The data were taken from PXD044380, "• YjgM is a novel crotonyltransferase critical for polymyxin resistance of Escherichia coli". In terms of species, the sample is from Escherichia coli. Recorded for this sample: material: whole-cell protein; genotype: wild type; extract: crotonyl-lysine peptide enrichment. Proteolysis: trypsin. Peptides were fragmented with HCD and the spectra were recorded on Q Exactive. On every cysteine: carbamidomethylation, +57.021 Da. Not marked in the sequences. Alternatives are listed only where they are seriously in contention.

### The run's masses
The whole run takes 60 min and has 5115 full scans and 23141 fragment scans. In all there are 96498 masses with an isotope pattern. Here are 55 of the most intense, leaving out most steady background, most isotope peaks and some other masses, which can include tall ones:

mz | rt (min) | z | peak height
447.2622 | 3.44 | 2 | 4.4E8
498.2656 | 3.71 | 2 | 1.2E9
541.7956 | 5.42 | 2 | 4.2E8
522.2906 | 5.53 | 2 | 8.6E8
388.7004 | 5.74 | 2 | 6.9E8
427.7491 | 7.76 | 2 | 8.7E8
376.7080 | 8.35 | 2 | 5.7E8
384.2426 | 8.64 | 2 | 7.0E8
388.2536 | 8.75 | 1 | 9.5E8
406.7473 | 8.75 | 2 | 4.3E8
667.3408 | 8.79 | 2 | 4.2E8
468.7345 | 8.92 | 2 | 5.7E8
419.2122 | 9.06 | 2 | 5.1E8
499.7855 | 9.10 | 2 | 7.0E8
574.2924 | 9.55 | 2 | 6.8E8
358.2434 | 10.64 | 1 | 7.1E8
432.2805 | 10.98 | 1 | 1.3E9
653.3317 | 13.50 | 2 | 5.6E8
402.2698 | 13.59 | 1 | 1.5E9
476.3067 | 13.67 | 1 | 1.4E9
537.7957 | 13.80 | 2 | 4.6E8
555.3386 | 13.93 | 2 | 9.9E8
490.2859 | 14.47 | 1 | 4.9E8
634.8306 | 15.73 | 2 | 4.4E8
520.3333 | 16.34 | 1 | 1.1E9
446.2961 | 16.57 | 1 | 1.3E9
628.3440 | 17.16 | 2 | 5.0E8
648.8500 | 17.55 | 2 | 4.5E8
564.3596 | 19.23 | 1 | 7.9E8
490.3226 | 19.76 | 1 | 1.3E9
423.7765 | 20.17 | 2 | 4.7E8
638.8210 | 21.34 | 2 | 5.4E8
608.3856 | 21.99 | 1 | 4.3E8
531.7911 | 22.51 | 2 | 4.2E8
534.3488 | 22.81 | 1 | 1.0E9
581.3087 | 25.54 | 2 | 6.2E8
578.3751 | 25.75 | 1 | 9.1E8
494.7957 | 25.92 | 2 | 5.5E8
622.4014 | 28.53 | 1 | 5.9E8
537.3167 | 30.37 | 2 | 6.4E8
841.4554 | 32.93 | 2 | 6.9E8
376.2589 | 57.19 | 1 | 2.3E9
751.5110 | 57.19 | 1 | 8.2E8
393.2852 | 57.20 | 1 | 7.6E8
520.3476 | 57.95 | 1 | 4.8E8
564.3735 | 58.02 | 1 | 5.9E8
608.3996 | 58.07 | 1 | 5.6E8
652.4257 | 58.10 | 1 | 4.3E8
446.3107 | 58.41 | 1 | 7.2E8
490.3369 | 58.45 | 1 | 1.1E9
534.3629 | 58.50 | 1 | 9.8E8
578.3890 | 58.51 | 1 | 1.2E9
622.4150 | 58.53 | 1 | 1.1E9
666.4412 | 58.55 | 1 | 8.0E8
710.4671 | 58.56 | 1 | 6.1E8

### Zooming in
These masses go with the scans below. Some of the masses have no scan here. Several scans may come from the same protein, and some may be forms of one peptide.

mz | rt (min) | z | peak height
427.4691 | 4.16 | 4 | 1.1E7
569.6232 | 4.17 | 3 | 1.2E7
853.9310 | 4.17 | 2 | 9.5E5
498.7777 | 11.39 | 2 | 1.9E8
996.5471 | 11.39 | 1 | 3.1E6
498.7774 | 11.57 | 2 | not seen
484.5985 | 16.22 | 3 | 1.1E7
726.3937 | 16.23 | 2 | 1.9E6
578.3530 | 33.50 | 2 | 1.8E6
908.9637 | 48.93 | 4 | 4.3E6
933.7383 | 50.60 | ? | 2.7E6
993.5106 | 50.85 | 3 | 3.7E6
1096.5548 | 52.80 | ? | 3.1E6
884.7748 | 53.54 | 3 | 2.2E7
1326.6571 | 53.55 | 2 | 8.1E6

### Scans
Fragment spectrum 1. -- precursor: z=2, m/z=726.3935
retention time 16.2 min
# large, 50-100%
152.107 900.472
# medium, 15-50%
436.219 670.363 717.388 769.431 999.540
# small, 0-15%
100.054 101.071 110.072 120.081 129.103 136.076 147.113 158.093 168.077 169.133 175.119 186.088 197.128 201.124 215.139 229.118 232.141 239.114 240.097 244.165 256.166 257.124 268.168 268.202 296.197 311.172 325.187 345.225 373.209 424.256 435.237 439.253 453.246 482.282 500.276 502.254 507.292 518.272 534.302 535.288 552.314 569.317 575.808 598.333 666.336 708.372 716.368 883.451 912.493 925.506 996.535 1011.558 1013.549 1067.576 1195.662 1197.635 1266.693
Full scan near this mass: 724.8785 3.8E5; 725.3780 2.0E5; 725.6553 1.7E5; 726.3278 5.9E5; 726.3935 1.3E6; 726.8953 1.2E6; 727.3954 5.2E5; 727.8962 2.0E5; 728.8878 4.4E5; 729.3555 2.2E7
Identified fragments:
* 900.472 = y8
* 717.388 = precursor-H2O++
* 436.219 = b4-NH3
* 999.540 = y9
* 670.363 = y6
* 769.431 = y7
* 110.072 = imm H
* 257.124 = b3
* 175.119 = y1
* 535.288 = b5-NH3
* 435.237 = b4-H2O
* 325.187 = internal GAK[Crotonyl]
* 569.317 = y5
* 232.141 = y2
* 1195.662 = y10
* 453.246 = b4
* 268.202 = internal K[Crotonyl]V-CO
* 345.225 = y3
* 186.088 = b2
* 482.282 = y4
* 268.168 = internal AK[Crotonyl]
* 240.097 = b3-NH3
* 168.077 = b2-H2O
* 101.071 = a1
* 239.114 = b3-H2O
* 201.124 = internal VT
* 534.302 = b5-H2O
* 1266.693 = y11
* 552.314 = b5
* 883.451 = y8-NH3
* 158.093 = a2
* 598.333 = y10++
* 296.197 = internal K[Crotonyl]V
* 424.256 = internal GAK[Crotonyl]V
* 500.276 = y9++
Leading candidate: QGAK[Crotonyl]VMVTSHLGR
Confidence: 90%
From: Phosphoglycerate kinase (pgk, P0A799)

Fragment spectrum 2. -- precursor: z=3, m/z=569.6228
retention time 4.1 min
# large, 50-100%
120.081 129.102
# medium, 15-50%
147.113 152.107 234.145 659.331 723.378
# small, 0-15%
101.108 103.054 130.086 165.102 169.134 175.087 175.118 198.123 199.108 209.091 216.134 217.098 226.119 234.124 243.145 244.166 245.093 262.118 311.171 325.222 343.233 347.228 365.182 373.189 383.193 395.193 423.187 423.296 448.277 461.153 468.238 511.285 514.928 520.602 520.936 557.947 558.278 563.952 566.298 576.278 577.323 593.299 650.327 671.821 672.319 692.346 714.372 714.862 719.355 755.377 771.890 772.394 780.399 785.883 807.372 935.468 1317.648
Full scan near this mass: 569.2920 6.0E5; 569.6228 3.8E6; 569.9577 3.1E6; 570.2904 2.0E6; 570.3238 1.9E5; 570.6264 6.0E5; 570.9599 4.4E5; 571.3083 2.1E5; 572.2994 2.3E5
Identified fragments:
* 120.081 = imm F
* 129.102 = y1-H2O
* 234.145 = y2
* 723.378 = y12++
* 147.113 = y1
* 659.331 = y11++
* 130.086 = y1-NH3
* 807.372 = y7
* 780.399 = y13++
* 566.298 = y9++
* 262.118 = b2
* 692.346 = y6
* 216.134 = y2-H2O
* 563.952 = precursor-NH3+++
* 772.394 = b6
* 245.093 = b2-NH3
* 448.277 = y4
* 935.468 = y8
* 347.228 = y3
* 520.936 = y13+++ 13C
* 577.323 = y5
* 383.193 = internal GEK[Crotonyl]
* 520.602 = y13+++
* 650.327 = y11-H2O++
* 576.278 = b5
* 714.372 = y12-H2O++
* 243.145 = internal NK
* 714.862 = y12-NH3++
* 325.222 = internal K[Crotonyl]K
* 755.377 = b6-NH3
* 234.124 = a2
* 672.319 = b11-H2O++ 13C
* 1317.648 = y11
* 511.285 = internal KGEK[Crotonyl]
* 365.182 = internal GEK[Crotonyl]-H2O
* 461.153 = internal DDET
* 101.108 = imm K
* 468.238 = y8++
* 671.821 = b11-H2O++
* 373.189 = b3-NH3
Leading candidate: FNKGEK[Crotonyl]KDDETLSK
Confidence: 99%
From: Phosphoglycerate kinase (pgk, P0A799)

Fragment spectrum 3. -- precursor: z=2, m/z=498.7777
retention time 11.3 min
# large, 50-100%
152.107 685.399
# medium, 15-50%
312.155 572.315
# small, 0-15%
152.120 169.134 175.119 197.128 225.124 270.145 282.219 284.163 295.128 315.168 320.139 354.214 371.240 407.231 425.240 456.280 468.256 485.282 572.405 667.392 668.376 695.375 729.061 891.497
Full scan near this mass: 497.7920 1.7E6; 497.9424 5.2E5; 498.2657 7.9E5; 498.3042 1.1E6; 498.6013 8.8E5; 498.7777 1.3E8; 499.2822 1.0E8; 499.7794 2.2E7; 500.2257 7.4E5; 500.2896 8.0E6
Identified fragments:
* 685.399 = y6
* 572.315 = y5
* 312.155 = b2
* 371.240 = y3
* 175.119 = y1
* 485.282 = y4
* 354.214 = y3-NH3
* 295.128 = b2-NH3
* 425.240 = b3
* 197.128 = internal PV
* 667.392 = y6-H2O
* 169.134 = internal PV-CO
* 407.231 = b3-H2O
* 315.168 = internal LSN
* 284.163 = a2
* 468.256 = y4-NH3
* 668.376 = y6-NH3
Leading candidate: DK[Crotonyl]LSNPVR
Confidence: 99%
From: Phosphoglycerate kinase (pgk, P0A799)

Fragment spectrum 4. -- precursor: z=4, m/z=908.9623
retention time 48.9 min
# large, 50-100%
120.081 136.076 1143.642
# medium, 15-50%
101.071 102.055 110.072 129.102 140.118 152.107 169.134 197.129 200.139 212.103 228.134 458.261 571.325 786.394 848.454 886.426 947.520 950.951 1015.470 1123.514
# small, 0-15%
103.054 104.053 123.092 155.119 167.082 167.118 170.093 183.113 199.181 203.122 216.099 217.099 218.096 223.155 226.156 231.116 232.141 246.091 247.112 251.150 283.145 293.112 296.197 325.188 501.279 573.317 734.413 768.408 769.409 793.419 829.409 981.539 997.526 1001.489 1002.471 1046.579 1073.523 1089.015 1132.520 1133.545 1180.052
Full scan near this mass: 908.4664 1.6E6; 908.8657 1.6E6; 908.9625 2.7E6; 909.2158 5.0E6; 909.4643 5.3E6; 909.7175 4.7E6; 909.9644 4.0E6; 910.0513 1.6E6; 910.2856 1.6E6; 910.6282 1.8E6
Identified fragments:
* 120.081 = imm F
* 1143.642 = y9
* 136.076 = imm Y
* 110.072 = imm H
* 129.102 = y1-H2O
* 1015.470 = b18++
* 1123.514 = b20-H2O++
* 950.951 = b17++
* 169.134 = internal PV-CO
* 197.129 = internal PV
* 947.520 = y7
* 458.261 = y3
* 102.055 = imm E
* 848.454 = y6
* 886.426 = b16++
* 1132.520 = b20++
* 251.150 = internal HL
* 829.409 = b15++
* 231.116 = b2
* 223.155 = internal HL-CO
* 104.053 = imm M
* 981.539 = b9
* 293.112 = internal EY
* 768.408 = b7
* 296.197 = internal PVV
* 203.122 = a2
* 734.413 = y5
* 1180.052 = b21-H2O++
Leading candidate: VMVTSHLGRPTEGEYNEEFSLLPVVNYLK[Crotonyl]DK
Confidence: 95%
From: Phosphoglycerate kinase (pgk, P0A799)

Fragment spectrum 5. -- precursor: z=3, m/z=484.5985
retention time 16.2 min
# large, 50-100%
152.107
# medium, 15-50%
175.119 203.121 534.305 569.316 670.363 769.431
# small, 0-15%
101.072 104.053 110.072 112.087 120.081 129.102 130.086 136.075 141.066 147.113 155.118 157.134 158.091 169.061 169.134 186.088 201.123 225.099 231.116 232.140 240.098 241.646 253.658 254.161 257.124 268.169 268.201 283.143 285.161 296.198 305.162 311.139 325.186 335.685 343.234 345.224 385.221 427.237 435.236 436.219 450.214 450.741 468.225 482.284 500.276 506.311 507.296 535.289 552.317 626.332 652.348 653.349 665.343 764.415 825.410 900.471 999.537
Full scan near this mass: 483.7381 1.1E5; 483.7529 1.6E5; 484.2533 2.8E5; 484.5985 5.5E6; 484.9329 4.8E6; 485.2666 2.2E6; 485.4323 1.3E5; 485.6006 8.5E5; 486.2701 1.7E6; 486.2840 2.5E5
Same neutral mass as scan 1, in a different charge state and at about the same time. Shared peaks include scan 1's y3, y4, y5, y6, y7, y8, y9 and y9++.
Identified fragments:
* 670.363 = y6
* 569.316 = y5
* 203.121 = internal VM-CO
* 769.431 = y7
* 175.119 = y1
* 534.305 = b5-H2O
* 110.072 = imm H
* 345.224 = y3
* 482.284 = y4
* 436.219 = b4-NH3
* 231.116 = internal VM
* 104.053 = imm M
* 665.343 = b6-H2O
* 335.685 = y6++
* 241.646 = y4++
* 900.471 = y8
* 385.221 = y7++
* 450.741 = y8++
* 232.140 = y2
* 285.161 = y5++
* 268.201 = internal K[Crotonyl]V-CO
* 435.236 = b4-H2O
* 535.289 = b5-NH3
* 325.186 = internal GAK[Crotonyl]
* 101.072 = a1
* 552.317 = b5
* 500.276 = y9++
* 257.124 = b3
* 999.537 = y9
* 201.123 = internal VT
* 169.061 = b2-NH3
* 186.088 = b2
* 112.087 = imm R-NH3
* 225.099 = internal SH
* 296.198 = internal K[Crotonyl]V
* 652.348 = y6-H2O
* 427.237 = internal K[Crotonyl]VM
* 158.091 = a2
* 240.098 = b3-NH3
* 764.415 = b7-H2O
Leading candidate: QGAK[Crotonyl]VMVTSHLGR
Confidence: 90%
From: Phosphoglycerate kinase (pgk, P0A799)

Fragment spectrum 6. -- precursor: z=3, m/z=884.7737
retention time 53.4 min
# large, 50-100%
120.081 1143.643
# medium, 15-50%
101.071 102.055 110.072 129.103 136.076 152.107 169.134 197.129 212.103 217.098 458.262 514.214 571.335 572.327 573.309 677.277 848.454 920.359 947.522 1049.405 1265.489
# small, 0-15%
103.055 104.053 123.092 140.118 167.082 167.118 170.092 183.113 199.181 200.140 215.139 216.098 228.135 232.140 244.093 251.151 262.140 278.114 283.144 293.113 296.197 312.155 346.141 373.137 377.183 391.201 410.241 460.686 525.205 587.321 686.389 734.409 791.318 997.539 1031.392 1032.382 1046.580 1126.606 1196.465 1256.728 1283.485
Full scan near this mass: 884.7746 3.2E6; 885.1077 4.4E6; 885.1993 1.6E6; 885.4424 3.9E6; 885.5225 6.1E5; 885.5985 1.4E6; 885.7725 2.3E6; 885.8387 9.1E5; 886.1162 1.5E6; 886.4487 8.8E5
Against scan 4, this peptide measures about 980.52 Da lighter. The peaks in common include scan 4's y3, y5, y6, y7 and y9.
Identified fragments:
* 120.081 = imm F
* 1143.643 = y9
* 136.076 = imm Y
* 129.103 = y1-H2O
* 169.134 = internal PV-CO
* 947.522 = y7
* 458.262 = y3
* 572.327 = y9++
* 197.129 = internal PV
* 1049.405 = b9
* 571.335 = y4
* 848.454 = y6
* 1265.489 = b11-H2O
* 102.055 = imm E
* 514.214 = b5
* 920.359 = b8
* 677.277 = b6
* 734.409 = y5
* 296.197 = internal PVV
* 791.318 = b7
* 410.241 = internal PVVN
* 686.389 = internal PVVNYL
* 1032.382 = b9-NH3
* 262.140 = y2
* 1046.580 = y8
* 1283.485 = b11
* 312.155 = internal K[Crotonyl]D
* 244.093 = internal NE
* 278.114 = internal YN
* 293.113 = internal EY
* 1256.728 = y10
* 377.183 = internal VNY
* 216.098 = internal NE-CO
* 1196.465 = b10
* 1031.392 = b9-H2O
* 1126.606 = y9-NH3
* 373.137 = internal NEE
* 587.321 = internal NYLK[Crotonyl]
Leading candidate: PTEGEYNEEFSLLPVVNYLK[Crotonyl]DK
Confidence: 90%
From: Phosphoglycerate kinase (pgk, P0A799)

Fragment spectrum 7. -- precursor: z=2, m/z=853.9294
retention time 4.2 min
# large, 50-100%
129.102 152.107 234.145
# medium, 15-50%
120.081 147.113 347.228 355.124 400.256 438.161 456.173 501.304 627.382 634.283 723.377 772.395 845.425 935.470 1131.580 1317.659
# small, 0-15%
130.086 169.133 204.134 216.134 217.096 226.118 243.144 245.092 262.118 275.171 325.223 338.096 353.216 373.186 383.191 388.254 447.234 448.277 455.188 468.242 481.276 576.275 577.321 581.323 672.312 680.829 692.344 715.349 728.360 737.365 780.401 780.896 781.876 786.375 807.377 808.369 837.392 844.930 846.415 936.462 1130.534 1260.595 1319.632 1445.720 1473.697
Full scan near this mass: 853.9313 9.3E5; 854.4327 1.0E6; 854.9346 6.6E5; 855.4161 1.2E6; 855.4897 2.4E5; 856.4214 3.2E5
Same neutral mass as scan 2, at another charge and at about the same time. The peaks in common include that scan's y5, y6, y7, y8, y8++, y11, y12++ and y13++.
Identified fragments:
* 129.102 = y1-H2O
* 234.145 = y2
* 723.377 = y12++
* 120.081 = imm F
* 1317.659 = y11
* 845.425 = precursor-NH3++
* 147.113 = y1
* 772.395 = b6
* 347.228 = y3
* 935.470 = y8
* 1131.580 = y9
* 448.277 = y4
* 262.118 = b2
* 780.896 = b13++
* 844.930 = precursor-H2O++
* 780.401 = y13++
* 216.134 = y2-H2O
* 807.377 = y7
* 692.344 = y6
* 577.321 = y5
* 373.186 = b3-NH3
* 130.086 = y1-NH3
* 1130.534 = b9
* 383.191 = internal GEK[Crotonyl]
* 243.144 = internal NK
* 576.275 = b5
* 1473.697 = b12
* 447.234 = b4
* 737.365 = b12++
* 468.242 = y8++
* 245.092 = b2-NH3
* 1445.720 = y12
* 325.223 = internal K[Crotonyl]K
* 680.829 = b11++
* 728.360 = b12-H2O++
* 672.312 = b11-NH3++
Leading candidate: FNKGEK[Crotonyl]KDDETLSK
Confidence: 90%
From: Phosphoglycerate kinase (pgk, P0A799)

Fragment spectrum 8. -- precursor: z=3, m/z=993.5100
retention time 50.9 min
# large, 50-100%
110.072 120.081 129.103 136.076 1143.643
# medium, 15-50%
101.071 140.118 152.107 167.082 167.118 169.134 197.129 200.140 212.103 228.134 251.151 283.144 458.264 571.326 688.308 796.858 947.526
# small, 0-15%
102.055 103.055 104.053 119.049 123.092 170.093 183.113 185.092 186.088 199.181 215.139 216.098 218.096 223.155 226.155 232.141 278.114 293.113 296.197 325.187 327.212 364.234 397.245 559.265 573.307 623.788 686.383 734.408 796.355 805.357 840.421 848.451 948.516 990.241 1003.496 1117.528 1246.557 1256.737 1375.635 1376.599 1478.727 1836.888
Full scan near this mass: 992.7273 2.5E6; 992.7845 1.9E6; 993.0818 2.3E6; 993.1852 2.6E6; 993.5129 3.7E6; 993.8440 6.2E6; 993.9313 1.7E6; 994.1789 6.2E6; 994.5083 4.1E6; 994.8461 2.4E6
Compared with scan 6, the neutral mass is about 326.21 Da heavier. Recurring here: that scan's y3, y5, y6, y7, y9 and y10. Shifted by that mass: that scan's b5 to 840.421 (b8 here), b6 to 1003.496 (b9 here), b7 to 1117.528 (b10 here), b8 to 1246.557 (b11 here), b9 to 1375.635 (b12 here).
Identified fragments:
* 1143.643 = y9
* 120.081 = imm F
* 136.076 = imm Y
* 129.103 = y1-H2O
* 169.134 = internal PV-CO
* 197.129 = internal PV
* 688.308 = b12++
* 796.858 = b14-NH3++
* 947.526 = y7
* 458.264 = y3
* 848.451 = y6
* 1003.496 = b9
* 796.355 = b14-H2O++
* 805.357 = b14++
* 293.113 = internal EY
* 102.055 = imm E
* 623.788 = b11++
* 1375.635 = b12
* 840.421 = b8
* 1256.737 = y10
* 1117.528 = b10
* 327.212 = b3
* 559.265 = b10++
* 686.383 = internal PVVNYL
* 296.197 = internal PVV
* 1246.557 = b11
* 734.408 = y5
* 278.114 = internal YN
Leading candidate: LGRPTEGEYNEEFSLLPVVNYLK[Crotonyl]DK
Confidence: 80%
Not ruled out: LGRPTEGEYNEEFSLLPVVNYLKDK[Crotonyl] [10%]
These differ only in where the modification sits.
From: Phosphoglycerate kinase (pgk, P0A799)

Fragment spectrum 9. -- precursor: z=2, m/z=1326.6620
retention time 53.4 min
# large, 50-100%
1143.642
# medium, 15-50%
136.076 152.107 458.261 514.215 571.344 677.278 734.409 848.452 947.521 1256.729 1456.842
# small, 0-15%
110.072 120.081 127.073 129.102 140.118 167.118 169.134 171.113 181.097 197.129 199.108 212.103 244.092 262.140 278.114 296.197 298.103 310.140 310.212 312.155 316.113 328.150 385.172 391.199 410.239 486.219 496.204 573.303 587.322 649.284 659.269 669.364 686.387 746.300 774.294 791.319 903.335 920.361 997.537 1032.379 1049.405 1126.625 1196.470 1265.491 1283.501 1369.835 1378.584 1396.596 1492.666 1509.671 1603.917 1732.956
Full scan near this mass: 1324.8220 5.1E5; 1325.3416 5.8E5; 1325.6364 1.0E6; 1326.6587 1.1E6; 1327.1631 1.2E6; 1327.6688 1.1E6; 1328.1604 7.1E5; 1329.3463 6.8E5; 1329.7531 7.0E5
The same neutral mass as scan 6, at another charge and at about the same time. Shared peaks include scan 6's y2, y3, y4, y5, y6, y7, y9 and y10.
Identified fragments:
* 1143.642 = y9
* 458.261 = y3
* 848.452 = y6
* 514.215 = b5
* 1256.729 = y10
* 571.344 = y4
* 947.521 = y7
* 734.409 = y5
* 136.076 = imm Y
* 1456.842 = y12
* 677.278 = b6
* 129.102 = y1-H2O
* 920.361 = b8
* 181.097 = b2-H2O
* 310.140 = b3-H2O
* 1049.405 = b9
* 262.140 = y2
* 328.150 = b3
* 120.081 = imm F
* 199.108 = b2
* 1603.917 = y13
* 791.319 = b7
* 573.303 = internal PVVNY
* 686.387 = internal PVVNYL
* 649.284 = a6
* 410.239 = internal PVVN
* 486.219 = a5
* 496.204 = b5-H2O
* 385.172 = b4
* 1196.470 = b10
* 1509.671 = b13
* 1378.584 = b12-H2O
* 1732.956 = y14
* 171.113 = a2
* 1032.379 = b9-NH3
* 659.269 = b6-H2O
* 278.114 = internal YN
* 774.294 = b7-NH3
* 197.129 = internal PV
* 169.134 = internal PV-CO
* 1396.596 = b12
* 296.197 = internal PVV
* 312.155 = internal K[Crotonyl]D
* 903.335 = b8-NH3
* 391.199 = internal NYL
* 1265.491 = b11-H2O
* 587.322 = internal NYLK[Crotonyl]
* 1283.501 = b11
* 298.103 = internal EGE-H2O
* 1126.625 = y9-NH3
* 310.212 = internal LK[Crotonyl]
* 244.092 = internal NE
* 316.113 = internal EGE
Leading candidate: PTEGEYNEEFSLLPVVNYLK[Crotonyl]DK
Confidence: 90%
From: Phosphoglycerate kinase (pgk, P0A799)

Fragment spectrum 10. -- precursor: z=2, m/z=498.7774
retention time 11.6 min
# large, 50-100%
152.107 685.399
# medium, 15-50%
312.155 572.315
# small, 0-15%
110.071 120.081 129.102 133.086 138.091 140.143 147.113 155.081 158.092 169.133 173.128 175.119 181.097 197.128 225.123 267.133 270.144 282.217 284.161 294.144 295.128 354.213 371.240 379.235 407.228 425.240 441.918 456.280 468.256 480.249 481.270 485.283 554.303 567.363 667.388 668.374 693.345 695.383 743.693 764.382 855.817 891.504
Same precursor as scan 3 and at about the same time. Shared peaks include that scan's b2, b3, y1, y3, y4, y5 and y6.
Identified fragments:
* 685.399 = y6
* 572.315 = y5
* 312.155 = b2
* 175.119 = y1
* 371.240 = y3
* 354.213 = y3-NH3
* 485.283 = y4
* 295.128 = b2-NH3
* 197.128 = internal PV
* 425.240 = b3
* 169.133 = internal PV-CO
* 468.256 = y4-NH3
* 667.388 = y6-H2O
* 668.374 = y6-NH3
* 294.144 = b2-H2O
* 407.228 = b3-H2O
* 284.161 = a2
* 158.092 = y1-NH3
* 554.303 = y5-H2O
Leading candidate: DK[Crotonyl]LSNPVR
Confidence: 99%
From: Phosphoglycerate kinase (pgk, P0A799)

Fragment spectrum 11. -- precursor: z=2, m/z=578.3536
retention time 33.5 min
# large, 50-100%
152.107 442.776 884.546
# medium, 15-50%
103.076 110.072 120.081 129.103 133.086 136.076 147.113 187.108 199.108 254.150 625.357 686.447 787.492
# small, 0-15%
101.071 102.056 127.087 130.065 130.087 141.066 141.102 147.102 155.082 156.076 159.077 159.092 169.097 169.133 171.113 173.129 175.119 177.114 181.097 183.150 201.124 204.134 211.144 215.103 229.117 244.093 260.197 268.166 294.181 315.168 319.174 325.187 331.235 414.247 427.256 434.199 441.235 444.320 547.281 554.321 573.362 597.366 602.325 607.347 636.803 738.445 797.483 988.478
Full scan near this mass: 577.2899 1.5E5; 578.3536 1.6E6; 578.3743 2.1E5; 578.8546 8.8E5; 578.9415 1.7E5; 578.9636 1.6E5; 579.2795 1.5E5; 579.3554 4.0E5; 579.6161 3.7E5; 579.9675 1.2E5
Identified fragments:
* 884.546 = y8
* 442.776 = y8++
* 787.492 = y7
* 254.150 = b3-H2O
* 147.113 = y1
* 129.103 = y1-H2O
* 686.447 = y6
* 625.357 = internal PTIELA
* 130.087 = y1-NH3
* 441.235 = internal PTIE
* 573.362 = y5
* 159.077 = b2
* 444.320 = y4
* 554.321 = internal PTIEL
* 260.197 = y2
* 331.235 = y3
* 141.066 = b2-H2O
* 102.056 = imm E
* 427.256 = internal IELA
Leading candidate: ASLPTIELALK
Confidence: 99%
From: Phosphoglycerate kinase (pgk, P0A799)

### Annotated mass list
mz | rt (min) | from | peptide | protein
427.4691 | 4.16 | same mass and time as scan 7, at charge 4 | FNKGEK[Crotonyl]KDDETLSK | pgk
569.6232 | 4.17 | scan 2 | FNKGEK[Crotonyl]KDDETLSK | pgk
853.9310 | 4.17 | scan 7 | FNKGEK[Crotonyl]KDDETLSK | pgk
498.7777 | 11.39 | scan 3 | DK[Crotonyl]LSNPVR | pgk
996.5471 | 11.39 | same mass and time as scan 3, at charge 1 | DK[Crotonyl]LSNPVR | pgk
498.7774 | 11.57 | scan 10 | DK[Crotonyl]LSNPVR | pgk
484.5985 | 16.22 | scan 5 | QGAK[Crotonyl]VMVTSHLGR | pgk
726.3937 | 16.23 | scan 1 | QGAK[Crotonyl]VMVTSHLGR | pgk
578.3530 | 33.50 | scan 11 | ASLPTIELALK | pgk
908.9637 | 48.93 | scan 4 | VMVTSHLGRPTEGEYNEEFSLLPVVNYLK[Crotonyl]DK | pgk
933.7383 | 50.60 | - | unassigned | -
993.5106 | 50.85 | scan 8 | LGRPTEGEYNEEFSLLPVVNYLK[Crotonyl]DK (site uncertain) | pgk
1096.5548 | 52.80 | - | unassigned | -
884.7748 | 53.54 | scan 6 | PTEGEYNEEFSLLPVVNYLK[Crotonyl]DK | pgk
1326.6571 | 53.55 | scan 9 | PTEGEYNEEFSLLPVVNYLK[Crotonyl]DK | pgk

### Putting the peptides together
- Scans 1, 2, 3, 4, 5, 6, 7, 8, 9, 10 and 11: 7 peptides of Phosphoglycerate kinase (pgk, P0A799). These scans cover residues 39-90 and 114-127 of its 387 residues.